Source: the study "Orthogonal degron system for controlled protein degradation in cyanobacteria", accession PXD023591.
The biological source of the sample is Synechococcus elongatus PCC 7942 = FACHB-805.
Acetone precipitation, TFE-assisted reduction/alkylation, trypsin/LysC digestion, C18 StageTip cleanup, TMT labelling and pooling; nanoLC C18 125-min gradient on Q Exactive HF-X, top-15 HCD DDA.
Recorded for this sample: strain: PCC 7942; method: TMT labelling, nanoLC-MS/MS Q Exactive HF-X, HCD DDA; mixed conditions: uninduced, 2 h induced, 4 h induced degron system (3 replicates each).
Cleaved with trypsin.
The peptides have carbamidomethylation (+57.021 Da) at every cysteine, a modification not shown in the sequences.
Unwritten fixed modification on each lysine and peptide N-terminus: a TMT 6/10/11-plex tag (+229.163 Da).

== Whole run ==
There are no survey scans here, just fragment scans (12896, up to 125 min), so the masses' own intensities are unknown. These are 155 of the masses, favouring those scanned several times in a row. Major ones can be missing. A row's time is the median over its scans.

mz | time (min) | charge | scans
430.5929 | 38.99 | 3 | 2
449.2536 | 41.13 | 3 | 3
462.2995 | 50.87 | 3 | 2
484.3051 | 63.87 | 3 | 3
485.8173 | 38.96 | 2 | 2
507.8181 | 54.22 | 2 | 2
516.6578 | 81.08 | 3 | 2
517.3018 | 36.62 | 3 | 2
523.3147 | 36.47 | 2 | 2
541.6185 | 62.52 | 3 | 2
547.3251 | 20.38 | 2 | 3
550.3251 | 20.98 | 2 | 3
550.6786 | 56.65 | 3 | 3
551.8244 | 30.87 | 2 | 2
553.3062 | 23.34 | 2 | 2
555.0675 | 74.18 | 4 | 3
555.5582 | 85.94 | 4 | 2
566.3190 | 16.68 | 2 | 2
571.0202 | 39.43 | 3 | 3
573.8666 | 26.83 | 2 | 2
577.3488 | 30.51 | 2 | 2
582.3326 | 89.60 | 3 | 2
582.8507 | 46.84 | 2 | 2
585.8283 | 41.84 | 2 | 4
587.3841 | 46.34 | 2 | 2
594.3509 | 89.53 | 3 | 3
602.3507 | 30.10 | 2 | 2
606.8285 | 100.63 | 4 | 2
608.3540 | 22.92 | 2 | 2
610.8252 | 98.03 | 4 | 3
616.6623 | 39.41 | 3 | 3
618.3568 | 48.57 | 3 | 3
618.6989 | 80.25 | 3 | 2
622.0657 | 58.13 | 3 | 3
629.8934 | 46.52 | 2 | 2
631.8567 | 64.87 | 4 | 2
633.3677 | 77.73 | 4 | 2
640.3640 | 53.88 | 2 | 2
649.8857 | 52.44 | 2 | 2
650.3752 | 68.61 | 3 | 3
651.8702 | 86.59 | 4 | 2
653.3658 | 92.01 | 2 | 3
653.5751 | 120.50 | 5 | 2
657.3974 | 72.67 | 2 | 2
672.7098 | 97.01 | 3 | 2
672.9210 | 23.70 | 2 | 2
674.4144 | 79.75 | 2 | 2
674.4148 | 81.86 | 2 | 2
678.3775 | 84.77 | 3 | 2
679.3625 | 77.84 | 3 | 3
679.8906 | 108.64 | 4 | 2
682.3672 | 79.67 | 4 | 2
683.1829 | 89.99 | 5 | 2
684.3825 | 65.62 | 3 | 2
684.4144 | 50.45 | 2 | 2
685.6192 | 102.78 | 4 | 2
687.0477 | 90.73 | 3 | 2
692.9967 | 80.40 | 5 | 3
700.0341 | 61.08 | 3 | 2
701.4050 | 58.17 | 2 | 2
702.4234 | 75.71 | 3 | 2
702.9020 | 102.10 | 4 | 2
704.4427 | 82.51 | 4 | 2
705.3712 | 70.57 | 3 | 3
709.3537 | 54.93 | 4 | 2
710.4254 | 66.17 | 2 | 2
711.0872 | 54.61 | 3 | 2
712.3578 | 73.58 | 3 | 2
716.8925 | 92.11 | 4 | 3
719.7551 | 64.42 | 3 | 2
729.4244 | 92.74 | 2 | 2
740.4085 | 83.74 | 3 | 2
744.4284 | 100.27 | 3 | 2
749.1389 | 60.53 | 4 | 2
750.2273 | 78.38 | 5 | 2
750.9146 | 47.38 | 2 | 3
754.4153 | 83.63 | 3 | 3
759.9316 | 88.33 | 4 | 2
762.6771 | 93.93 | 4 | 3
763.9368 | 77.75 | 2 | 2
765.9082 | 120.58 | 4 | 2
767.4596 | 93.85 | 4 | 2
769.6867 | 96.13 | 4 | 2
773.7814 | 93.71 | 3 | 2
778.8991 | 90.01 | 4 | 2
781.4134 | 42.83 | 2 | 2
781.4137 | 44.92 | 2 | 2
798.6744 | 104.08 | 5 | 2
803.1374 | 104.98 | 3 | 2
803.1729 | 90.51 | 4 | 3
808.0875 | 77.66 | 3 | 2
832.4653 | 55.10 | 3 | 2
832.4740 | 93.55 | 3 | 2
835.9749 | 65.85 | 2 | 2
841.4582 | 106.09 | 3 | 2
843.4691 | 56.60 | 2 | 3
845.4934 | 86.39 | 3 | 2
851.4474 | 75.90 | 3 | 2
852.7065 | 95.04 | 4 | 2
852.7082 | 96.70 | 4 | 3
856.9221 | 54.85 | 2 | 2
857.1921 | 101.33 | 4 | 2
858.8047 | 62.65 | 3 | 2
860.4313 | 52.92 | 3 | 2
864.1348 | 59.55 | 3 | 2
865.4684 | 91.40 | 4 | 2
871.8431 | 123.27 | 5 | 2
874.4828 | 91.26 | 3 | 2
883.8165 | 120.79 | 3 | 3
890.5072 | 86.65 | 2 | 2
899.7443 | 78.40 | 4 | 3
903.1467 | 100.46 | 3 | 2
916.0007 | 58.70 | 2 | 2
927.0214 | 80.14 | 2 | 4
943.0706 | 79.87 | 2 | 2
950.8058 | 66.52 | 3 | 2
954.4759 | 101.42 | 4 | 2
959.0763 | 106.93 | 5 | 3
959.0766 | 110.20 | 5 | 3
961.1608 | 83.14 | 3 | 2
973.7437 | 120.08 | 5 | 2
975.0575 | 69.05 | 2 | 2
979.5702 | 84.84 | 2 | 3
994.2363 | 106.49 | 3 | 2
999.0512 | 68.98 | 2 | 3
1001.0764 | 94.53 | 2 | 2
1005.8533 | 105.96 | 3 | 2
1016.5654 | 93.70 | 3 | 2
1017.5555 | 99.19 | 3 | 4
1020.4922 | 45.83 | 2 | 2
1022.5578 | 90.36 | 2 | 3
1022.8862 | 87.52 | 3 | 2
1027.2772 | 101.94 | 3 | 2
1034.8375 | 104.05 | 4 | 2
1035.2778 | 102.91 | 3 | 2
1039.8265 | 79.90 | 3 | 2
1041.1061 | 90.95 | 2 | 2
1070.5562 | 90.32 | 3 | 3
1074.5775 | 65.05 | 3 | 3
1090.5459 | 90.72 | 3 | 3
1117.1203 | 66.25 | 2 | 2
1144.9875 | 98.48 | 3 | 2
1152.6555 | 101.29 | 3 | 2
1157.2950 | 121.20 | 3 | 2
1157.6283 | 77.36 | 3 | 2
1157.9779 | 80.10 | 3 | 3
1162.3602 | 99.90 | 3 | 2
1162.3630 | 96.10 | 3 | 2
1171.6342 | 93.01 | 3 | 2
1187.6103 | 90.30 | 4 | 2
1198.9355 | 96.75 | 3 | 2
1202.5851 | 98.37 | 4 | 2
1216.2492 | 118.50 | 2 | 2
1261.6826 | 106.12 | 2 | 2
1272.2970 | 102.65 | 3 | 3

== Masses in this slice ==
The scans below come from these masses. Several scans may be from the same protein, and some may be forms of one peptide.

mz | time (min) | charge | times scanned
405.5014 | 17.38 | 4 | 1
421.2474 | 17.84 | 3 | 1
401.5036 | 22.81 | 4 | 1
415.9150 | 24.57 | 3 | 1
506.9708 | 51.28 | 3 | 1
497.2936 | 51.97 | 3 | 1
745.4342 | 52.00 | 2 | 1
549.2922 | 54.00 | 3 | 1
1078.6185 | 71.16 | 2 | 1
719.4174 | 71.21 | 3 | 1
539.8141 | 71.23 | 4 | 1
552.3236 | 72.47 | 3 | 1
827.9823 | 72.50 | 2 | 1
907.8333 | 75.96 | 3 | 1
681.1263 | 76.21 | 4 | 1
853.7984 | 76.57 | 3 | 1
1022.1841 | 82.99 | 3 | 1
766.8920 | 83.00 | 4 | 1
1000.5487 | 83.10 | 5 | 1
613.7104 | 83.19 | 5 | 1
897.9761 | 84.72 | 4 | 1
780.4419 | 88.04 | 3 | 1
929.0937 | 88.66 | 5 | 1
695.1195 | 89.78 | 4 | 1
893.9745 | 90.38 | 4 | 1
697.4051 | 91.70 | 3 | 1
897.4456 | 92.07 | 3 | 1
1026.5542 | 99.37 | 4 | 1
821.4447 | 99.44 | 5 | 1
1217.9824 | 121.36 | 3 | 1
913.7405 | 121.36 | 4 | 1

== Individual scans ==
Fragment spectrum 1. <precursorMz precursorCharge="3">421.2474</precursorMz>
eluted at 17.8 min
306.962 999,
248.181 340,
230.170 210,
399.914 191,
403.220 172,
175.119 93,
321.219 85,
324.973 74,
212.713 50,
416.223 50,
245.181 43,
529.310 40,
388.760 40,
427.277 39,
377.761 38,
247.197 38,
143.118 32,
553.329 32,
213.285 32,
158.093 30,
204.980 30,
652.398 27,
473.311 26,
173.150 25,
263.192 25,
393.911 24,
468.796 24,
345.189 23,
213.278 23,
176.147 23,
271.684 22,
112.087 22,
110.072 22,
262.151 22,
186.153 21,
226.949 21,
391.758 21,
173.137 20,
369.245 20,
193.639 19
Proposed sequence: RPSVLAM[Oxidation]SR [0.90]
Marked peaks:
* 175.12 = y1
* 262.15 = y2
* 193.64 = b1 2+
* 391.76 = b5 2+
* 427.28 = b6 2+
* 158.09 = y1-NH3
* 345.19 = y3-CH4SO
* 416.22 = y4-CH4SO
* 529.31 = y5-CH4SO
* 553.33 = b3-NH3
* 652.40 = b4-NH3
* 399.91 = prec-CH4SO 3+
* 112.09 = imm(R-NH3)
* 230.17 = tag ion

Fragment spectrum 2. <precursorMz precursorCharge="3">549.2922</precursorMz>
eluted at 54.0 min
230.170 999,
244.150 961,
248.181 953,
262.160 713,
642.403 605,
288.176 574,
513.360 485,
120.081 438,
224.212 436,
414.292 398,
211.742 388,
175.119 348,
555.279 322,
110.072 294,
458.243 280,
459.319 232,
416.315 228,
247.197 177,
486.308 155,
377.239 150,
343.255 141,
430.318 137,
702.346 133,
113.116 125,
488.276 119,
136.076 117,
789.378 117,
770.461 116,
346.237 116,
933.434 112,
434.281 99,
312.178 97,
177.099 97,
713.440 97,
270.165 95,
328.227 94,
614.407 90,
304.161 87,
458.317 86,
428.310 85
Proposed sequence: LAVEAGSSFGWHR [0.99]
Marked peaks:
* 175.12 = y1
* 312.18 = y2
* 555.28 = y4
* 702.35 = y5
* 789.38 = y6
* 933.43 = y8
* 343.26 = b1
* 414.29 = b2
* 513.36 = b3
* 642.40 = b4
* 713.44 = b5
* 770.46 = b6
* 614.41 = a4
* 110.07 = imm(H)
* 120.08 = imm(F)
* 230.17 = tag ion

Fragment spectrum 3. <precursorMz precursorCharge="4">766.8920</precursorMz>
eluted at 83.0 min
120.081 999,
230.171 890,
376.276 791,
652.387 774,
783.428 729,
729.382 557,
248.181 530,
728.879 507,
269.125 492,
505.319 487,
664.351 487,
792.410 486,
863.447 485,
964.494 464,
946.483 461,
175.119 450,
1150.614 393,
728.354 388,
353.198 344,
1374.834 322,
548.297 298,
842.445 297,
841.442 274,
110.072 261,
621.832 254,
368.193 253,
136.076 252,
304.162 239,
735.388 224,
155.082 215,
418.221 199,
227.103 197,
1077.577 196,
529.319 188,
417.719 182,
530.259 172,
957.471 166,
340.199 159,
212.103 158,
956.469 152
Proposed sequence: YVGDAGATISTDTFGASAPGNVMFEK [0.90]
Marked peaks:
* 376.28 = y1
* 505.32 = y2
* 652.39 = y3
* 783.43 = y4
* 1150.61 = y8
* 664.35 = b4
* 735.39 = b5
* 792.41 = b6
* 863.45 = b7
* 964.49 = b8
* 1077.58 = b9
* 946.48 = b8-H2O
* 155.08 = internal PG
* 269.13 = internal PGN
* 368.19 = internal PGNV
* 120.08 = imm(F)
* 136.08 = imm(Y)
* 230.17 = tag ion
Probably mixed in: GRFDEIFFVDLPTPEER, 3+, precursor 766.07. Ions: y1 175.12, y2 304.16, y4 530.26, y6 728.35, y7 841.44, y8 956.47

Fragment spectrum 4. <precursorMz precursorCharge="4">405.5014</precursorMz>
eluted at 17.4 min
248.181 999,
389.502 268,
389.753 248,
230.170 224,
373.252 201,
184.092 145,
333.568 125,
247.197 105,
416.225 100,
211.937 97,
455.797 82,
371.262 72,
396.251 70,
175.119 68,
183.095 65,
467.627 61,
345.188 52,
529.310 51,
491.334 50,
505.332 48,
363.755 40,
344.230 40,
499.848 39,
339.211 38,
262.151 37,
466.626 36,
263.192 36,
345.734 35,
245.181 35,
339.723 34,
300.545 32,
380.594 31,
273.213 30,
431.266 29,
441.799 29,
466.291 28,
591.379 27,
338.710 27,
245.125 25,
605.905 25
Relative to scan 1, the neutral mass is about 357.26 Da heavier. The peaks in common include that scan's y1 and y2. Shifted by that mass, divided by the ion's charge: that scan's b6 2+ to 605.91 (b7 2+ here).
Proposed sequence: KRPSVLAM[Oxidation]SR [0.90]
Marked peaks:
* 175.12 = y1
* 262.15 = y2
* 380.59 = b6 3+
* 605.91 = b7 2+
* 245.13 = y2-NH3
* 345.19 = y3-CH4SO
* 416.23 = y4-CH4SO
* 529.31 = y5-CH4SO
* 363.76 = b2-NH3 2+
* 455.80 = b4-NH3 2+
* 505.33 = b5-NH3 2+
* 389.50 = prec-CH4SO 4+
* 230.17 = tag ion
* 389.75 = prec-CH4SO 4+ isotope

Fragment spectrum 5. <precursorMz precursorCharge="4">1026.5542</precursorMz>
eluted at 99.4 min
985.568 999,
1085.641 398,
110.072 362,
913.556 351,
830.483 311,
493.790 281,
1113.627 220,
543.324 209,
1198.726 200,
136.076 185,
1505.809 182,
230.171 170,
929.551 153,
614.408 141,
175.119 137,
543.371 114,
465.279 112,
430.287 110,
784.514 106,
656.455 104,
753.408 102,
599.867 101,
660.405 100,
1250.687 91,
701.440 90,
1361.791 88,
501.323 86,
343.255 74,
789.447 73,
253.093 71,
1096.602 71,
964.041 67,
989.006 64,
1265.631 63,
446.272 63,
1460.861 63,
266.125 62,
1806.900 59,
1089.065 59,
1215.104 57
Proposed sequence: LSALSEVGVIYVLTHDSIGLGEDGPTHQPVETIASLR [0.99]
Marked peaks:
* 175.12 = y1
* 446.27 = y4
* 660.41 = y6
* 789.45 = y7
* 985.57 = y9
* 1113.63 = y10
* 1250.69 = y11
* 1505.81 = y14
* 753.41 = y14 2+
* 1806.90 = y17
* 989.01 = y19 2+
* 1089.07 = y21 2+
* 1215.10 = y23 2+
* 1265.63 = y24 2+
* 343.26 = b1
* 430.29 = b2
* 501.32 = b3
* 614.41 = b4
* 701.44 = b5
* 830.48 = b6
* 929.55 = b7
* 1085.64 = b9
* 1198.73 = b10
* 1361.79 = b11
* 1460.86 = b12
* 964.04 = b16 2+
* 1096.60 = y10-NH3
* 253.09 = internal HD
* 266.13 = internal HQ
* 110.07 = imm(H)
* 136.08 = imm(Y)
* 230.17 = tag ion

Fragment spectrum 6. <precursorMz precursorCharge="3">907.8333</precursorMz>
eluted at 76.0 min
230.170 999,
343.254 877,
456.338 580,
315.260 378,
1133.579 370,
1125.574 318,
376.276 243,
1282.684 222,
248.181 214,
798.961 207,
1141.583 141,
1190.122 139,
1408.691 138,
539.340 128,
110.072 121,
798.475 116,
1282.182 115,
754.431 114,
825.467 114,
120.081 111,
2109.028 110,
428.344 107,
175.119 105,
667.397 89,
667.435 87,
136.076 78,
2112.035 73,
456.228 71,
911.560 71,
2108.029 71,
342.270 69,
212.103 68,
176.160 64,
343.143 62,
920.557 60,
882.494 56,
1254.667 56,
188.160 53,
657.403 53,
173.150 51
Proposed sequence: IIPNMLVFRPADGNEASGAYK [0.99]
Marked peaks:
* 376.28 = y1
* 539.34 = y2
* 667.40 = y4
* 754.43 = y5
* 825.47 = y6
* 1125.57 = y9
* 1408.69 = y12
* 1133.58 = y19 2+
* 1190.12 = y20 2+
* 343.25 = b1
* 456.34 = b2
* 667.44 = b4
* 798.48 = b5
* 911.56 = b6
* 657.40 = b9 2+
* 798.96 = b12 2+
* 315.26 = a1
* 428.34 = a2
* 212.10 = internal PN
* 343.14 = internal PNM
* 456.23 = internal IPNM
* 120.08 = imm(F)
* 136.08 = imm(Y)
* 230.17 = tag ion

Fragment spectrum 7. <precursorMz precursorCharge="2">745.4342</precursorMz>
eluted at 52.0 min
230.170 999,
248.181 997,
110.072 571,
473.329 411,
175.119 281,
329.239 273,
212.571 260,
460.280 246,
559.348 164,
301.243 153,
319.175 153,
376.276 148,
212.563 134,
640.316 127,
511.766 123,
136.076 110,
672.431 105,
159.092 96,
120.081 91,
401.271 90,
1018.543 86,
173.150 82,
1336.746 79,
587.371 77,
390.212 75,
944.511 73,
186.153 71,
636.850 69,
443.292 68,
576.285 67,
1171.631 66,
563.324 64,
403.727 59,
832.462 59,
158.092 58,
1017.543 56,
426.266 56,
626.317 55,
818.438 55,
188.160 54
Proposed sequence: VMVICANPK [0.99]
Marked peaks:
* 376.28 = y1
* 473.33 = y2
* 587.37 = y3
* 818.44 = y5
* 329.24 = b1
* 460.28 = b2
* 559.35 = b3
* 672.43 = b4
* 832.46 = b5
* 1017.54 = b7
* 301.24 = a1
* 230.17 = tag ion

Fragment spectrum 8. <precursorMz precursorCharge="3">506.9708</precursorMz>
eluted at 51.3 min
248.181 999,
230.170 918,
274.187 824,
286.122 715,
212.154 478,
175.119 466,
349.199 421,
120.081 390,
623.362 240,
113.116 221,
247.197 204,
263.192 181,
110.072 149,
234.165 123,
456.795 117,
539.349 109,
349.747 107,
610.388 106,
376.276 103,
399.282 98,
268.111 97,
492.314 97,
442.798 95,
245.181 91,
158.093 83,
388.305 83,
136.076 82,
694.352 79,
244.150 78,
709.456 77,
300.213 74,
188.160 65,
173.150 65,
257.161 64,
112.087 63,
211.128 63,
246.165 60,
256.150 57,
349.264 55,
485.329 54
Proposed sequence: RLGAVVSAFDVR [0.90]
Marked peaks:
* 175.12 = y1
* 274.19 = y2
* 694.35 = y6
* 456.80 = b7 2+
* 492.31 = b8 2+
* 623.36 = b10 2+
* 158.09 = y1-NH3
* 257.16 = y2-NH3
* 539.35 = b3-NH3
* 610.39 = b4-NH3
* 709.46 = b5-NH3
* 112.09 = imm(R-NH3)
* 120.08 = imm(F)
* 230.17 = tag ion

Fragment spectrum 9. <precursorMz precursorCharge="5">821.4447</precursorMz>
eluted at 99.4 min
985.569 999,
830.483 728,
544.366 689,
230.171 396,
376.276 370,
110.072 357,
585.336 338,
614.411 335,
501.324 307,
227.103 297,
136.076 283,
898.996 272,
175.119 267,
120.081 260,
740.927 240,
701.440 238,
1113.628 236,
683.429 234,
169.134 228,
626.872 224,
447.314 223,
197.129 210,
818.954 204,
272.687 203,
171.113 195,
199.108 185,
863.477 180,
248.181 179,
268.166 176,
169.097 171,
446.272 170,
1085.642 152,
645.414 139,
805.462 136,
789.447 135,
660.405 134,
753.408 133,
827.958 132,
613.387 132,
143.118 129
Same neutral mass as scan 5, at another charge and at about the same time. Recurring here: that scan's b9, y1, y4, y6, y7, y9, y10 and y14 2+.
Proposed sequence: LSALSEVGVIYVLTHDSIGLGEDGPTHQPVETIASLR [0.90]
Marked peaks:
* 175.12 = y1
* 446.27 = y4
* 660.41 = y6
* 789.45 = y7
* 985.57 = y9
* 1113.63 = y10
* 753.41 = y14 2+
* 501.32 = b3
* 614.41 = b4
* 701.44 = b5
* 830.48 = b6
* 1085.64 = b9
* 683.43 = b5-H2O
* 143.12 = internal IG-CO
* 169.13 = internal PV-CO
* 171.11 = internal IG
* 197.13 = internal PV
* 199.11 = internal PT
* 110.07 = imm(H)
* 136.08 = imm(Y)
* 230.17 = tag ion

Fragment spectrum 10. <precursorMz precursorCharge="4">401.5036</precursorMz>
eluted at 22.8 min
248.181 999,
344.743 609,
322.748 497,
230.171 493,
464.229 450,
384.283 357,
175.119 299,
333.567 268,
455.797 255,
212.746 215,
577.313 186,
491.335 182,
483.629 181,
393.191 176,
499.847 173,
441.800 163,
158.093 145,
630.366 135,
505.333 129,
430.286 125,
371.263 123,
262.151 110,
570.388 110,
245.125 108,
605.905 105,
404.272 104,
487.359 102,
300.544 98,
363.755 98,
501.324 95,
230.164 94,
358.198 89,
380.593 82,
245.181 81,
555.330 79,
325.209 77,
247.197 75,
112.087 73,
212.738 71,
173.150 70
Against scan 4, this peptide measures about 15.99 Da lighter. Recurring here: scan 4's b6 3+, b7 2+, y1 and y2.
Proposed sequence: KRPSVLAMSR [0.99]
Marked peaks:
* 175.12 = y1
* 262.15 = y2
* 393.19 = y3
* 464.23 = y4
* 577.31 = y5
* 570.39 = b6 2+
* 380.59 = b6 3+
* 605.91 = b7 2+
* 404.27 = b7 3+
* 158.09 = y1-NH3
* 245.13 = y2-NH3
* 363.76 = b2-NH3 2+
* 455.80 = b4-NH3 2+
* 505.33 = b5-NH3 2+
* 112.09 = imm(R-NH3)
* 230.17 = tag ion

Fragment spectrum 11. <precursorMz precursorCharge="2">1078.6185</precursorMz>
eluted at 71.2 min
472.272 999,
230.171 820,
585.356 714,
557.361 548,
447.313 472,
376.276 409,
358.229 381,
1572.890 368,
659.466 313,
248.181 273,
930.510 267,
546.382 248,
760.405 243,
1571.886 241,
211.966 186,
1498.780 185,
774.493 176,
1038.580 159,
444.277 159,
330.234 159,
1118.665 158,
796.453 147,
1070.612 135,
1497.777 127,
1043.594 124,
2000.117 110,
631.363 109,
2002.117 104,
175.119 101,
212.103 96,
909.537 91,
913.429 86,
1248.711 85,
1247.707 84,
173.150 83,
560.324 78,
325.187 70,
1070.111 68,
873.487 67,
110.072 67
Proposed sequence: QNLPNLEGSSIDIVAK [0.99]
Marked peaks:
* 376.28 = y1
* 447.31 = y2
* 546.38 = y3
* 659.47 = y4
* 774.49 = y5
* 1118.67 = y9
* 1247.71 = y10
* 1571.89 = y13
* 358.23 = b1
* 472.27 = b2
* 585.36 = b3
* 796.45 = b5
* 909.54 = b6
* 1038.58 = b7
* 1497.78 = b12
* 330.23 = a1
* 444.28 = a2
* 557.36 = a3
* 1070.11 = prec-NH3 2+
* 212.10 = internal PN
* 325.19 = internal NLP
* 230.17 = tag ion
* 1070.61 = prec-NH3 2+ isotope
* 1248.71 = y10 isotope
* 1498.78 = b12 isotope
* 1572.89 = y13 isotope

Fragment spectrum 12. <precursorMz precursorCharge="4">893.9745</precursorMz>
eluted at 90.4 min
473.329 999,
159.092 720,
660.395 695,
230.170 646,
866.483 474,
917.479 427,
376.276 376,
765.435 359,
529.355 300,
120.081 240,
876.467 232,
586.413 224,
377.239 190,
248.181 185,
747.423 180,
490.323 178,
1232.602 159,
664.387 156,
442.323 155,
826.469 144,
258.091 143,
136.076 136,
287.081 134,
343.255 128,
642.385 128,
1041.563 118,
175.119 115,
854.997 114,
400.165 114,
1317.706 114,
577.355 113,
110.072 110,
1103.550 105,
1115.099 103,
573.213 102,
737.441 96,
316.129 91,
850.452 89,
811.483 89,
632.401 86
Proposed sequence: IVSMPCWELFDEQSAEYKESVLPK [0.99]
Marked peaks:
* 376.28 = y1
* 473.33 = y2
* 586.41 = y3
* 811.48 = y10 2+
* 855.00 = y11 2+
* 343.26 = b1
* 442.32 = b2
* 529.36 = b3
* 660.40 = b4
* 917.48 = b6
* 1103.55 = b7
* 1232.60 = b8
* 642.39 = b4-H2O
* 632.40 = a4
* 258.09 = internal PC
* 316.13 = internal WE
* 573.21 = internal PCWE
* 120.08 = imm(F)
* 136.08 = imm(Y)
* 159.09 = imm(W)
* 230.17 = tag ion

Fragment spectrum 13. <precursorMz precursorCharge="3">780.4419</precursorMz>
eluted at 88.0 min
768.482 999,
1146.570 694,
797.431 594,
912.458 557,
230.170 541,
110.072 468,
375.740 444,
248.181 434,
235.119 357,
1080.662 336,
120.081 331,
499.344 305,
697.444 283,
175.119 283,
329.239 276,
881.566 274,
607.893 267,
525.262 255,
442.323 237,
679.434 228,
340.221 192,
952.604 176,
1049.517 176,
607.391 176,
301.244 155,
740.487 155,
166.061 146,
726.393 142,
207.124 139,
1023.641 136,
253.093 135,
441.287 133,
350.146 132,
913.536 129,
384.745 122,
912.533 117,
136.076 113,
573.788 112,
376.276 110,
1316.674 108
Proposed sequence: VLGPTAIAAGLPHDASFLFGR [0.99]
Marked peaks:
* 175.12 = y1
* 726.39 = y6
* 797.43 = y7
* 912.46 = y8
* 1049.52 = y9
* 525.26 = y9 2+
* 1146.57 = y10
* 573.79 = y10 2+
* 1316.67 = y12
* 329.24 = b1
* 442.32 = b2
* 499.34 = b3
* 697.44 = b5
* 768.48 = b6
* 881.57 = b7
* 952.60 = b8
* 1023.64 = b9
* 1080.66 = b10
* 679.43 = b5-H2O
* 301.24 = a1
* 740.49 = a6
* 207.12 = internal PH-CO
* 235.12 = internal PH
* 253.09 = internal HD
* 350.15 = internal PHD
* 110.07 = imm(H)
* 120.08 = imm(F)
* 230.17 = tag ion

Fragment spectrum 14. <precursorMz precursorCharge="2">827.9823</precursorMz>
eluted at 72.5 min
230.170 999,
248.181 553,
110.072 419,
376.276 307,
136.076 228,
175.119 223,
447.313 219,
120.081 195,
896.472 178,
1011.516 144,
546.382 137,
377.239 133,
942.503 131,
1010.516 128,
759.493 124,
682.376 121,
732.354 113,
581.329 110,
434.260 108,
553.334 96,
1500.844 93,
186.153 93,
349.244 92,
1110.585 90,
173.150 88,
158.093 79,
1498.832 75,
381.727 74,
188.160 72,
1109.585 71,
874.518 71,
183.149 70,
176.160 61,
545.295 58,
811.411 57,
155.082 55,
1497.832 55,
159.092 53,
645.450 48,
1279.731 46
Proposed sequence: FGFTVDNVVAK [0.99]
Marked peaks:
* 376.28 = y1
* 447.31 = y2
* 546.38 = y3
* 645.45 = y4
* 759.49 = y5
* 874.52 = y6
* 377.24 = b1
* 434.26 = b2
* 581.33 = b3
* 682.38 = b4
* 896.47 = b6
* 1010.52 = b7
* 1109.59 = b8
* 349.24 = a1
* 553.33 = a3
* 120.08 = imm(F)
* 230.17 = tag ion
* 1011.52 = b7 isotope
* 1110.59 = b8 isotope

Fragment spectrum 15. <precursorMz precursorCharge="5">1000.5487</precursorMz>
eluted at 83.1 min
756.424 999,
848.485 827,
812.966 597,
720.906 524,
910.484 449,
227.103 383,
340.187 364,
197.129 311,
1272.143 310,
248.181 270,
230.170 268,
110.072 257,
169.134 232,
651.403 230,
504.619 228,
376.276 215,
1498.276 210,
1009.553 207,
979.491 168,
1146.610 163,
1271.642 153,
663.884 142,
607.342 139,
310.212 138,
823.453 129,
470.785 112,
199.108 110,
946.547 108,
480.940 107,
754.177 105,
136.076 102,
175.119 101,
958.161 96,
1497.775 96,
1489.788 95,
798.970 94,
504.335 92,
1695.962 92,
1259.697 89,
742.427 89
Proposed sequence: KHSEICLNALAPVLPELIGGSADLTHSNLTELHVSGDFQK [0.90]
Marked peaks:
* 376.28 = y1
* 504.34 = y2
* 651.40 = y3
* 823.45 = y5
* 910.48 = y6
* 1009.55 = y7
* 1146.61 = y8
* 1259.70 = y9
* 1489.79 = y11
* 1271.64 = y22 2+
* 1497.78 = y26 2+
* 470.79 = b4 2+
* 607.34 = b6 2+
* 663.88 = b7 2+
* 720.91 = b8 2+
* 480.94 = b8 3+
* 756.42 = b9 2+
* 504.62 = b9 3+
* 812.97 = b10 2+
* 1695.96 = b11
* 848.49 = b11 2+
* 946.55 = b13 2+
* 169.13 = internal PV-CO
* 197.13 = internal PV
* 199.11 = internal PE-CO
* 227.10 = internal PE
* 310.21 = internal PVL
* 340.19 = internal LPE
* 110.07 = imm(H)
* 230.17 = tag ion
* 1272.14 = y22 2+ isotope
* 1498.28 = y26 2+ isotope

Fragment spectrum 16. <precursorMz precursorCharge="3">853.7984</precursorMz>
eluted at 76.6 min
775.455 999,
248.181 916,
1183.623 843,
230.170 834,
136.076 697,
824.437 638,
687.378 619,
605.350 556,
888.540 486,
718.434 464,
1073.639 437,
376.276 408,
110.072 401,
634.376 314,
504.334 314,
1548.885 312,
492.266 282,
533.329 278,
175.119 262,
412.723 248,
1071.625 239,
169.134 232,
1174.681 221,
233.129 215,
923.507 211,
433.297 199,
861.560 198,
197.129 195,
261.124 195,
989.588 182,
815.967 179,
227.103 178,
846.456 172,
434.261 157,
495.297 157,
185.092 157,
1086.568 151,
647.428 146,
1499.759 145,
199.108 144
Proposed sequence: DFILGITAGGTTPYVHGALEAAR [0.99]
Marked peaks:
* 175.12 = y1
* 687.38 = y7
* 824.44 = y8
* 412.72 = y8 2+
* 923.51 = y9
* 1086.57 = y10
* 1183.62 = y11
* 1499.76 = y15
* 492.27 = b2
* 605.35 = b3
* 718.43 = b4
* 775.46 = b5
* 888.54 = b6
* 989.59 = b7
* 199.11 = internal TP
* 233.13 = internal PY-CO
* 261.12 = internal PY
* 110.07 = imm(H)
* 136.08 = imm(Y)
* 230.17 = tag ion

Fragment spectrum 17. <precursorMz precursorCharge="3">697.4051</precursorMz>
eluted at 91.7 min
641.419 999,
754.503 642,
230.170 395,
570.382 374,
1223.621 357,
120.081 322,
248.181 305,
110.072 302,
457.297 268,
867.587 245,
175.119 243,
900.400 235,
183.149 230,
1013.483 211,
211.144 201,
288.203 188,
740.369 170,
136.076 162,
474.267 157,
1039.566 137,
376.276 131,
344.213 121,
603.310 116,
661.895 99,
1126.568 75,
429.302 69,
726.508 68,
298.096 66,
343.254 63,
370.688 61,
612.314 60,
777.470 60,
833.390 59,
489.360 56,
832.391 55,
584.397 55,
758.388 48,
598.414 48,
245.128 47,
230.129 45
Proposed sequence: NLLALLPLLCHEGELR [0.99]
Marked peaks:
* 175.12 = y1
* 288.20 = y2
* 474.27 = y4
* 603.31 = y5
* 740.37 = y6
* 370.69 = y6 2+
* 900.40 = y7
* 1013.48 = y8
* 1126.57 = y9
* 1223.62 = y10
* 612.31 = y10 2+
* 344.21 = b1
* 457.30 = b2
* 570.38 = b3
* 641.42 = b4
* 754.50 = b5
* 867.59 = b6
* 429.30 = a2
* 726.51 = a5
* 183.15 = internal LP-CO
* 211.14 = internal LP
* 298.10 = internal CH
* 110.07 = imm(H)
* 230.17 = tag ion

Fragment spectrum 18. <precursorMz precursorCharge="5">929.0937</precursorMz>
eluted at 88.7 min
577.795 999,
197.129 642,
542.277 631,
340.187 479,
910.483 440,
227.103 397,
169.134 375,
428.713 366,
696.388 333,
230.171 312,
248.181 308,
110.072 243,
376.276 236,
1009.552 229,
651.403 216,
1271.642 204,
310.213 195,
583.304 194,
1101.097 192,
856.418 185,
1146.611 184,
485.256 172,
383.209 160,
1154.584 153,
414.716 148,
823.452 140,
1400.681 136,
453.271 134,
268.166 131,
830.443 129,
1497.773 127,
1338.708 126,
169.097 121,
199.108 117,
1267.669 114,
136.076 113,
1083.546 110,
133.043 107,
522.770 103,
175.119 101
Relative to scan 15, this peptide measures about 357.28 Da lighter. Shared peaks include scan 15's y1, y3, y5, y6, y7, y8, y22 2+ and y26 2+. Moved by the same mass, divided by the ion's charge: that scan's b6 2+ to 428.71 (b5 2+ here), b7 2+ to 485.26 (b6 2+ here), b8 2+ to 542.28 (b7 2+ here), b9 2+ to 577.80 (b8 2+ here), b11 to 1338.71 (b10 here).
Proposed sequence: HSEICLNALAPVLPELIGGSADLTHSNLTELHVSGDFQK [0.90]
Marked peaks:
* 376.28 = y1
* 651.40 = y3
* 823.45 = y5
* 910.48 = y6
* 1009.55 = y7
* 1146.61 = y8
* 1271.64 = y22 2+
* 1497.77 = y26 2+
* 583.30 = b3
* 696.39 = b4
* 856.42 = b5
* 428.71 = b5 2+
* 485.26 = b6 2+
* 1083.55 = b7
* 542.28 = b7 2+
* 1154.58 = b8
* 577.80 = b8 2+
* 1267.67 = b9
* 1338.71 = b10
* 169.10 = internal AP
* 169.13 = internal PV-CO
* 197.13 = internal PV
* 199.11 = internal PE-CO
* 227.10 = internal PE
* 268.17 = internal APV
* 310.21 = internal PVL
* 340.19 = internal LPE
* 453.27 = internal LPEL
* 110.07 = imm(H)
* 133.04 = imm(C(cam))
* 230.17 = tag ion

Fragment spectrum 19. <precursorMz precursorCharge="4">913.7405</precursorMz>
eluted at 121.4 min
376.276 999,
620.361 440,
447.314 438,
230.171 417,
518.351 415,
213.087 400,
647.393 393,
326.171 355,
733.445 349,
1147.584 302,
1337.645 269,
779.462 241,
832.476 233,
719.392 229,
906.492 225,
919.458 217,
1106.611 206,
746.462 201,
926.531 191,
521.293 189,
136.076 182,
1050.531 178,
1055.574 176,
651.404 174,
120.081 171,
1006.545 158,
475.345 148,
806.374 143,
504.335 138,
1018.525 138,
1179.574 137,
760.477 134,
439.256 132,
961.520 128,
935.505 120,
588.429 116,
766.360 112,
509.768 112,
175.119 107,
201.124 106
Proposed sequence: GAYVLSDDEGTPDLILLATGSEVSLCVEAAK [0.90]
Marked peaks:
* 376.28 = y1
* 447.31 = y2
* 518.35 = y3
* 647.39 = y4
* 746.46 = y5
* 906.49 = y6
* 1106.61 = y8
* 521.29 = b3
* 620.36 = b4
* 733.45 = b5
* 935.51 = b7
* 1050.53 = b8
* 1179.57 = b9
* 1337.65 = b11
* 201.12 = internal LS
* 213.09 = internal PD
* 326.17 = internal PDL
* 439.26 = internal PDLI
* 136.08 = imm(Y)
* 230.17 = tag ion

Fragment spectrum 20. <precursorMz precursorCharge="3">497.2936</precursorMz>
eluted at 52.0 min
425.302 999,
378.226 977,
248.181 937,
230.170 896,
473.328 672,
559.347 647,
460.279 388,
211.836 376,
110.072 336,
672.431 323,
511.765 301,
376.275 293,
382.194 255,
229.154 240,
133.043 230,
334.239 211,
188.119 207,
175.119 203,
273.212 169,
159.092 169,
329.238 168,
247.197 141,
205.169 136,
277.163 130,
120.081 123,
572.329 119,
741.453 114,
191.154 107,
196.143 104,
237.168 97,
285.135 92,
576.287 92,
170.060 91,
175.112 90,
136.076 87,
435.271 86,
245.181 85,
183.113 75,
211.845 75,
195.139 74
The same neutral mass as scan 7, at another charge and at about the same time. Shared peaks include scan 7's b1, b2, b3, b4, y1 and y2.
Proposed sequence: VMVICANPK [0.99]
Marked peaks:
* 376.28 = y1
* 473.33 = y2
* 237.17 = y2 2+
* 329.24 = b1
* 460.28 = b2
* 559.35 = b3
* 672.43 = b4
* 133.04 = imm(C(cam))
* 230.17 = tag ion

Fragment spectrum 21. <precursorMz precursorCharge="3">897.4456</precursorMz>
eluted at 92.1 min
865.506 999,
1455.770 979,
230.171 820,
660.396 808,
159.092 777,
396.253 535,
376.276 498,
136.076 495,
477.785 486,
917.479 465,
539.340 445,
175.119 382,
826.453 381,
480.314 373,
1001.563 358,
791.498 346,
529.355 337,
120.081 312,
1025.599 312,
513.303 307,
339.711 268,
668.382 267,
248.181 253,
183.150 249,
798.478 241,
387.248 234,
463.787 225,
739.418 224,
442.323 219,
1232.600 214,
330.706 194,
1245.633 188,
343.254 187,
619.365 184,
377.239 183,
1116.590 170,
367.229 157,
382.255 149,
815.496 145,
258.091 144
Against scan 12, this peptide measures about 882.55 Da lighter. Recurring here: that scan's b1, b2, b3, b4, b6, b8 and y1.
Proposed sequence: IVSMPCWELFDEQSAEYK [0.99]
Marked peaks:
* 376.28 = y1
* 539.34 = y2
* 668.38 = y3
* 739.42 = y4
* 826.45 = y5
* 343.25 = b1
* 442.32 = b2
* 529.36 = b3
* 660.40 = b4
* 917.48 = b6
* 1232.60 = b8
* 120.08 = imm(F)
* 136.08 = imm(Y)
* 159.09 = imm(W)
* 230.17 = tag ion
Probably mixed in: HLPTLYALVPLEDGETAILLER, 3+, precursor 898.18. Ions: y1 175.12, b2 480.31, b5 791.50, y7 815.50, y9 1001.56, b7 1025.60, y10 1116.59, y11 1245.63, y13 1455.77

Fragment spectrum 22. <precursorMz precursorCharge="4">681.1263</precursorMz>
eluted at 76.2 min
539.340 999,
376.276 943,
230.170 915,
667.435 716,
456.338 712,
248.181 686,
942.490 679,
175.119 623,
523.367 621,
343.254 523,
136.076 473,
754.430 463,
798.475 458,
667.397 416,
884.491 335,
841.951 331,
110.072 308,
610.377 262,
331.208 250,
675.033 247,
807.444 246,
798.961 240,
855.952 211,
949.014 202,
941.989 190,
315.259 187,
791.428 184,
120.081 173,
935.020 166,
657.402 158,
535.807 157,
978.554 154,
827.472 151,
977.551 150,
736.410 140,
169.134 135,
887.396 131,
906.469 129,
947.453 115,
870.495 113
The same neutral mass as scan 6, at another charge and at about the same time. The peaks in common include scan 6's b4, b5, b9 2+, b12 2+, y1, y2, y4 and y5.
Proposed sequence: IIPNMLVFRPADGNEASGAYK [0.99]
Marked peaks:
* 376.28 = y1
* 539.34 = y2
* 610.38 = y3
* 667.40 = y4
* 754.43 = y5
* 343.25 = b1
* 456.34 = b2
* 667.44 = b4
* 798.48 = b5
* 657.40 = b9 2+
* 798.96 = b12 2+
* 827.47 = b13 2+
* 884.49 = b14 2+
* 949.01 = b15 2+
* 315.26 = a1
* 120.08 = imm(F)
* 136.08 = imm(Y)
* 230.17 = tag ion

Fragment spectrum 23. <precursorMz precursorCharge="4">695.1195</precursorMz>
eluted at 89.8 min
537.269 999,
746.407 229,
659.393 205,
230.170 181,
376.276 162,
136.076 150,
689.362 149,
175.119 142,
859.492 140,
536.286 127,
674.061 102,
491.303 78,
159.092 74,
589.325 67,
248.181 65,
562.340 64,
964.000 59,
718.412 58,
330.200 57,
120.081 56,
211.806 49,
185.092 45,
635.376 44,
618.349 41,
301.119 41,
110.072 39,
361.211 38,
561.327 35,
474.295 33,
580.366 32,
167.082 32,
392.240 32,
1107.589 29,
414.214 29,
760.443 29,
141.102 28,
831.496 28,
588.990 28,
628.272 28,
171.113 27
Proposed sequence: MLSGQLPTGWADALPSYTPADK [0.99]
Marked peaks:
* 376.28 = y1
* 491.30 = y2
* 562.34 = y3
* 659.39 = y4
* 330.20 = y4 2+
* 760.44 = y5
* 1107.59 = y8
* 361.21 = b1
* 474.30 = b2
* 561.33 = b3
* 618.35 = b4
* 746.41 = b5
* 859.49 = b6
* 718.41 = a5
* 831.50 = a6
* 628.27 = internal PTGWAD
* 136.08 = imm(Y)
* 159.09 = imm(W)
* 230.17 = tag ion

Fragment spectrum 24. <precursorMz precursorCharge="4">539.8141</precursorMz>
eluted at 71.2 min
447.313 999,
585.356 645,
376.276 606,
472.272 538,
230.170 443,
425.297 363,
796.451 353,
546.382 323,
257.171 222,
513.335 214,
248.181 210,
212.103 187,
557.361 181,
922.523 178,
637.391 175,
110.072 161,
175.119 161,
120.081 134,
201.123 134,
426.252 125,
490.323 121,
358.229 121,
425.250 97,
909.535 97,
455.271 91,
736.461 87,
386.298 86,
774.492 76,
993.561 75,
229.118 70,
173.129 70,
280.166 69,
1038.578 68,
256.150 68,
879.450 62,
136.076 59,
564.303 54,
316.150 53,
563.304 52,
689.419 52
The same neutral mass as scan 11, at another charge and at about the same time. Shared peaks include that scan's b3, b5, b6, b7, y1, y2, y3 and y5.
Proposed sequence: QNLPNLEGSSIDIVAK [0.99]
Marked peaks:
* 376.28 = y1
* 447.31 = y2
* 546.38 = y3
* 774.49 = y5
* 358.23 = b1
* 472.27 = b2
* 585.36 = b3
* 796.45 = b5
* 909.54 = b6
* 1038.58 = b7
* 557.36 = a3
* 173.13 = internal SI-CO
* 201.12 = internal SI
* 212.10 = internal PN
* 229.12 = internal ID
* 316.15 = internal SID
* 230.17 = tag ion
Probably mixed in: FLFVADAIHK, 3+, precursor 540.33. Ions: b2 490.32, y2 513.34, b3 637.39, b4 736.46, b6 922.52, b7 993.56

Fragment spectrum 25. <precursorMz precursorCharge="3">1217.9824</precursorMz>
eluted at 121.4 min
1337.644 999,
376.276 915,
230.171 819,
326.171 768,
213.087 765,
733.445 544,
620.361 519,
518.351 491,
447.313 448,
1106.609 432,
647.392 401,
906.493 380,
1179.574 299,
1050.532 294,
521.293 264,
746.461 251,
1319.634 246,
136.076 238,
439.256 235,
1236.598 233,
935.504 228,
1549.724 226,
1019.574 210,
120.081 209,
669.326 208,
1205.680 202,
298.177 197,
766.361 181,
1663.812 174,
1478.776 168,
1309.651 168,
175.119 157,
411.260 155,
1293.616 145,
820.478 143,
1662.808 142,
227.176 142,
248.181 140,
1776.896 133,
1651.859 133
Same neutral mass as scan 19, at another charge and at about the same time. Shared peaks include scan 19's b11, y1, y2, y3, y4, y5, y6 and y8.
Proposed sequence: GAYVLSDDEGTPDLILLATGSEVSLCVEAAK [0.99]
Marked peaks:
* 376.28 = y1
* 447.31 = y2
* 518.35 = y3
* 647.39 = y4
* 746.46 = y5
* 906.49 = y6
* 1019.57 = y7
* 1106.61 = y8
* 1205.68 = y9
* 1478.78 = y12
* 521.29 = b3
* 620.36 = b4
* 733.45 = b5
* 820.48 = b6
* 935.50 = b7
* 1050.53 = b8
* 1179.57 = b9
* 1236.60 = b10
* 1337.64 = b11
* 1549.72 = b13
* 1662.81 = b14
* 1319.63 = b11-H2O
* 1309.65 = a11
* 213.09 = internal PD
* 227.18 = internal LI
* 326.17 = internal PDL
* 439.26 = internal PDLI
* 136.08 = imm(Y)
* 230.17 = tag ion
* 1663.81 = b14 isotope

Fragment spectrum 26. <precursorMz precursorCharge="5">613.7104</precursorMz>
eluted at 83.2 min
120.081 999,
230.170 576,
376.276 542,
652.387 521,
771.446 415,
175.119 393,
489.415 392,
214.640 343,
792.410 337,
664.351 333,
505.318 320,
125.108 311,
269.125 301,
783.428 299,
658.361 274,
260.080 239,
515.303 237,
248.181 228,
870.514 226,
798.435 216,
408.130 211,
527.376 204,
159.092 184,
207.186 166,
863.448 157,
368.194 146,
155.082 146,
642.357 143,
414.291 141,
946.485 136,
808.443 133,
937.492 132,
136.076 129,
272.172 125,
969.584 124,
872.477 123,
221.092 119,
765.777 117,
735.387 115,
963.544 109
Same neutral mass as scan 3, in a different charge state and at about the same time. The peaks in common include that scan's b4, b5, b6, b7, y1, y2, y3 and y4.
Proposed sequence: YVGDAGATISTDTFGASAPGNVMFEK [0.90]
Marked peaks:
* 376.28 = y1
* 505.32 = y2
* 652.39 = y3
* 783.43 = y4
* 664.35 = b4
* 735.39 = b5
* 792.41 = b6
* 863.45 = b7
* 946.49 = b8-H2O
* 269.13 = internal PGN
* 368.19 = internal PGNV
* 120.08 = imm(F)
* 136.08 = imm(Y)
* 230.17 = tag ion

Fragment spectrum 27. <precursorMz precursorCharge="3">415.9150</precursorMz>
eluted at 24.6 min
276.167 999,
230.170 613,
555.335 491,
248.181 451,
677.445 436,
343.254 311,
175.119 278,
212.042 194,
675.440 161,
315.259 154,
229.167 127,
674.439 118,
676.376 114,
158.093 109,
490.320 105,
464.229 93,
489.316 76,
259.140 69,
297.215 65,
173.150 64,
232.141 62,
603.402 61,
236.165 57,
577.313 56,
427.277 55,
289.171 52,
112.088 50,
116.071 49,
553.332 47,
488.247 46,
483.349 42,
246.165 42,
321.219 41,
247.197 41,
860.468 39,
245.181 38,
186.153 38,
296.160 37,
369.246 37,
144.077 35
Against scan 10, the neutral mass is about 357.26 Da lighter. Recurring here: that scan's y1, y4 and y5. Moved by the same mass, divided by the ion's charge: that scan's b7 2+ to 427.28 (b6 2+ here).
Proposed sequence: RPSVLAMSR [0.90]
Marked peaks:
* 175.12 = y1
* 464.23 = y4
* 577.31 = y5
* 676.38 = y6
* 860.47 = y8
* 427.28 = b6 2+
* 158.09 = y1-NH3
* 553.33 = b3-NH3
* 112.09 = imm(R-NH3)
* 230.17 = tag ion

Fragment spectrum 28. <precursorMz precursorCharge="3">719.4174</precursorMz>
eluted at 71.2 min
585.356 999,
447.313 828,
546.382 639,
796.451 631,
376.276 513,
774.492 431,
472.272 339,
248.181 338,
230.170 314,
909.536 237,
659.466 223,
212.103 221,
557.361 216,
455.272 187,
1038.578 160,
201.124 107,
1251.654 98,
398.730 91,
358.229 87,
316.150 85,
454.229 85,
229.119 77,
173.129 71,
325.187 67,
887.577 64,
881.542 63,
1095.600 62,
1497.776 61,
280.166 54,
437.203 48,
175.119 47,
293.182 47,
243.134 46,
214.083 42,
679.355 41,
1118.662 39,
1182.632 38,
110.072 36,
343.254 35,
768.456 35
The same neutral mass as scan 24, at another charge and at about the same time. Recurring here: that scan's b3, b5, b6, b7, y1, y2, y3 and y5.
Proposed sequence: QNLPNLEGSSIDIVAK [0.99]
Marked peaks:
* 376.28 = y1
* 447.31 = y2
* 546.38 = y3
* 659.47 = y4
* 774.49 = y5
* 887.58 = y6
* 1118.66 = y9
* 358.23 = b1
* 472.27 = b2
* 585.36 = b3
* 796.45 = b5
* 909.54 = b6
* 1038.58 = b7
* 1095.60 = b8
* 1182.63 = b9
* 1497.78 = b12
* 1251.65 = b10-H2O
* 557.36 = a3
* 768.46 = a5
* 881.54 = a6
* 173.13 = internal SI-CO
* 201.12 = internal SI
* 212.10 = internal PN
* 229.12 = internal ID
* 243.13 = internal LE
* 316.15 = internal SID
* 325.19 = internal NLP
* 454.23 = internal PNLE
* 230.17 = tag ion

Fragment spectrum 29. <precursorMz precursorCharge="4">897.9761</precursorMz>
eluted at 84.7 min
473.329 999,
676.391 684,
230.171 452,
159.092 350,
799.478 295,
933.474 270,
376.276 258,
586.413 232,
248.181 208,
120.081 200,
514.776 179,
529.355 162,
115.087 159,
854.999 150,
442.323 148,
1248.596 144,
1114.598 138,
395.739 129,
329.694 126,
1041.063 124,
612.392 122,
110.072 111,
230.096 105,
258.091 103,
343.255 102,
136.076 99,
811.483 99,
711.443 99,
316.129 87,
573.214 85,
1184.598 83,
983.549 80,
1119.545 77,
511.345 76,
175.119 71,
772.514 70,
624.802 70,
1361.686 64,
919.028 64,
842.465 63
Against scan 12, the neutral mass is about 16.01 Da heavier. The peaks in common include scan 12's b1, b2, b3, y1, y2, y3, y10 2+ and y11 2+. Moved by the same mass: scan 12's b4 to 676.39, b6 to 933.47, b7 to 1119.55, b8 to 1248.60.
Proposed sequence: IVSM[Oxidation]PCWELFDEQSAEYKESVLPK [0.99]
Marked peaks:
* 376.28 = y1
* 473.33 = y2
* 586.41 = y3
* 772.51 = y5
* 711.44 = y8 2+
* 811.48 = y10 2+
* 855.00 = y11 2+
* 919.03 = y12 2+
* 983.55 = y13 2+
* 1041.06 = y14 2+
* 1114.60 = y15 2+
* 343.26 = b1
* 442.32 = b2
* 529.36 = b3
* 676.39 = b4
* 933.47 = b6
* 1119.55 = b7
* 1248.60 = b8
* 1361.69 = b9
* 511.35 = b3-H2O
* 612.39 = b4-CH4SO
* 1184.60 = b8-CH4SO
* 230.10 = internal PC-CO
* 258.09 = internal PC
* 316.13 = internal WE
* 573.21 = internal PCWE
* 120.08 = imm(F)
* 136.08 = imm(Y)
* 159.09 = imm(W)
* 230.17 = tag ion

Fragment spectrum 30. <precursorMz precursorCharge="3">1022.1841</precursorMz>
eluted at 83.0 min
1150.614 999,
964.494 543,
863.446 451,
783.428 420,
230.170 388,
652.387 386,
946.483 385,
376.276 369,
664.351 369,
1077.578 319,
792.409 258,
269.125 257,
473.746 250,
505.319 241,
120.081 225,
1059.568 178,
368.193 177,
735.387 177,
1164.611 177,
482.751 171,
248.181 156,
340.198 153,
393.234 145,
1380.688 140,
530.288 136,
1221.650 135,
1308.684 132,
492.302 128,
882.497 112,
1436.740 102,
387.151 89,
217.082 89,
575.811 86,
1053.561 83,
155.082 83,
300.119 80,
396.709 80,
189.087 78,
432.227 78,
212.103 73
Same neutral mass as scan 3, at another charge and at about the same time. The peaks in common include that scan's b7, b8, b9, y1, y2, y3, y4 and y8.
Proposed sequence: YVGDAGATISTDTFGASAPGNVMFEK [0.99]
Marked peaks:
* 376.28 = y1
* 505.32 = y2
* 652.39 = y3
* 783.43 = y4
* 882.50 = y5
* 1053.56 = y7
* 1150.61 = y8
* 575.81 = y8 2+
* 1221.65 = y9
* 1308.68 = y10
* 1436.74 = y12
* 393.23 = b1
* 492.30 = b2
* 664.35 = b4
* 735.39 = b5
* 792.41 = b6
* 863.45 = b7
* 964.49 = b8
* 1077.58 = b9
* 1164.61 = b10
* 1380.69 = b12
* 946.48 = b8-H2O
* 1059.57 = b9-H2O
* 155.08 = internal PG
* 189.09 = internal ST
* 217.08 = internal TD
* 269.13 = internal PGN
* 368.19 = internal PGNV
* 120.08 = imm(F)
* 230.17 = tag ion

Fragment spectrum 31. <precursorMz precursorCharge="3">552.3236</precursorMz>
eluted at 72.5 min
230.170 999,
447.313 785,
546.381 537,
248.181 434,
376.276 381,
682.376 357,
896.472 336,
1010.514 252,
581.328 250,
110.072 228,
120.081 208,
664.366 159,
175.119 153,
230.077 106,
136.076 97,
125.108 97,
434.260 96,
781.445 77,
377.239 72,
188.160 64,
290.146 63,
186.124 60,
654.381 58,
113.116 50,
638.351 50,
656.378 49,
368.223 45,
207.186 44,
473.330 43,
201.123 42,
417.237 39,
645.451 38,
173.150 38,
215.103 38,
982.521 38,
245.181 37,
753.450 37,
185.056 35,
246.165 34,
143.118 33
Same neutral mass as scan 14, at another charge and at about the same time. Shared peaks include that scan's b3, b4, b6, b7, y1, y2, y3 and y4.
Proposed sequence: FGFTVDNVVAK [0.99]
Marked peaks:
* 376.28 = y1
* 447.31 = y2
* 546.38 = y3
* 645.45 = y4
* 377.24 = b1
* 434.26 = b2
* 581.33 = b3
* 682.38 = b4
* 781.45 = b5
* 896.47 = b6
* 1010.51 = b7
* 664.37 = b4-H2O
* 654.38 = a4
* 753.45 = a5
* 982.52 = a7
* 201.12 = internal TV
* 215.10 = internal VD
* 230.08 = internal DN
* 120.08 = imm(F)
* 230.17 = tag ion

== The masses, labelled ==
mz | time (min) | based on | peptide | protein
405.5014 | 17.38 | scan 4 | KRPSVLAM[Oxidation]SR | Transketolase (Q31QU9)
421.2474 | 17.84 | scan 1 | RPSVLAM[Oxidation]SR | Transketolase (Q31QU9)
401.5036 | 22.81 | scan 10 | KRPSVLAMSR | Transketolase (Q31QU9)
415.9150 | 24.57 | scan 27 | RPSVLAMSR | Transketolase (Q31QU9)
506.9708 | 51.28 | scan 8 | RLGAVVSAFDVR | proton-translocating NAD(P)(+) transhydrogenase (Q31MS7)
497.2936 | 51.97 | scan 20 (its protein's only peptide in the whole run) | VMVICANPK | rpmJ (rests on one peptide)
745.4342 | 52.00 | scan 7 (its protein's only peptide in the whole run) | VMVICANPK | rpmJ (rests on one peptide)
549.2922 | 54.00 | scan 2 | LAVEAGSSFGWHR | Transketolase (Q31QU9)
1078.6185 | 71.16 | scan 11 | QNLPNLEGSSIDIVAK | Transketolase (Q31QU9)
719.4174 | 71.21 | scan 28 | QNLPNLEGSSIDIVAK | Transketolase (Q31QU9)
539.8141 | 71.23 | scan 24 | QNLPNLEGSSIDIVAK | Transketolase (Q31QU9)
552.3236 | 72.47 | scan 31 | FGFTVDNVVAK | Transketolase (Q31QU9)
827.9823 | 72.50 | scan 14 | FGFTVDNVVAK | Transketolase (Q31QU9)
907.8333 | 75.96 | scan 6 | IIPNMLVFRPADGNEASGAYK | Transketolase (Q31QU9)
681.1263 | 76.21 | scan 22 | IIPNMLVFRPADGNEASGAYK | Transketolase (Q31QU9)
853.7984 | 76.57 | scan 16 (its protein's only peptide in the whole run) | DFILGITAGGTTPYVHGALEAAR | murQ (rests on one peptide)
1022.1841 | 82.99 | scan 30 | YVGDAGATISTDTFGASAPGNVMFEK | Transketolase (Q31QU9)
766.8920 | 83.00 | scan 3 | YVGDAGATISTDTFGASAPGNVMFEK | Transketolase (Q31QU9)
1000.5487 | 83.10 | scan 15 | KHSEICLNALAPVLPELIGGSADLTHSNLTELHVSGDFQK | Transketolase (Q31QU9)
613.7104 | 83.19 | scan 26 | YVGDAGATISTDTFGASAPGNVMFEK | Transketolase (Q31QU9)
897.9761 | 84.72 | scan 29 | IVSM[Oxidation]PCWELFDEQSAEYKESVLPK | Transketolase (Q31QU9)
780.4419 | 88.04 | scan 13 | VLGPTAIAAGLPHDASFLFGR | proton-translocating NAD(P)(+) transhydrogenase (Q31MS7)
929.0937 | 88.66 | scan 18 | HSEICLNALAPVLPELIGGSADLTHSNLTELHVSGDFQK | Transketolase (Q31QU9)
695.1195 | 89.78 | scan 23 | MLSGQLPTGWADALPSYTPADK | Transketolase (Q31QU9)
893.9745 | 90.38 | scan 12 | IVSMPCWELFDEQSAEYKESVLPK | Transketolase (Q31QU9)
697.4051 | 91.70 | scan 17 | NLLALLPLLCHEGELR | proton-translocating NAD(P)(+) transhydrogenase (Q31MS7)
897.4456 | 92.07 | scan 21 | IVSMPCWELFDEQSAEYK | Transketolase (Q31QU9)
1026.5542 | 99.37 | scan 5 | LSALSEVGVIYVLTHDSIGLGEDGPTHQPVETIASLR | Transketolase (Q31QU9)
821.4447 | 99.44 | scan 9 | LSALSEVGVIYVLTHDSIGLGEDGPTHQPVETIASLR | Transketolase (Q31QU9)
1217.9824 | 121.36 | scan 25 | GAYVLSDDEGTPDLILLATGSEVSLCVEAAK | Transketolase (Q31QU9)
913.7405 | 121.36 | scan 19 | GAYVLSDDEGTPDLILLATGSEVSLCVEAAK | Transketolase (Q31QU9)

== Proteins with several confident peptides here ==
- Scans 1, 2, 3, 4, 5, 6, 9, 10, 11, 12, 14, 15, 18, 19, 21, 22, 23, 24, 25, 26, 27, 28, 29, 30 and 31: 14 peptides of Transketolase (Synpcc7942_0538, Q31QU9). These scans cover residues 336-357, 363-402, 453-510, 517-573, 584-607 and 613-662 of its 668 residues.
- Scans 8, 13 and 17: 3 peptides of proton-translocating NAD(P)(+) transhydrogenase (Synpcc7942_1612, Q31MS7). These scans cover residues 216-227 and 338-374 of its 408 residues.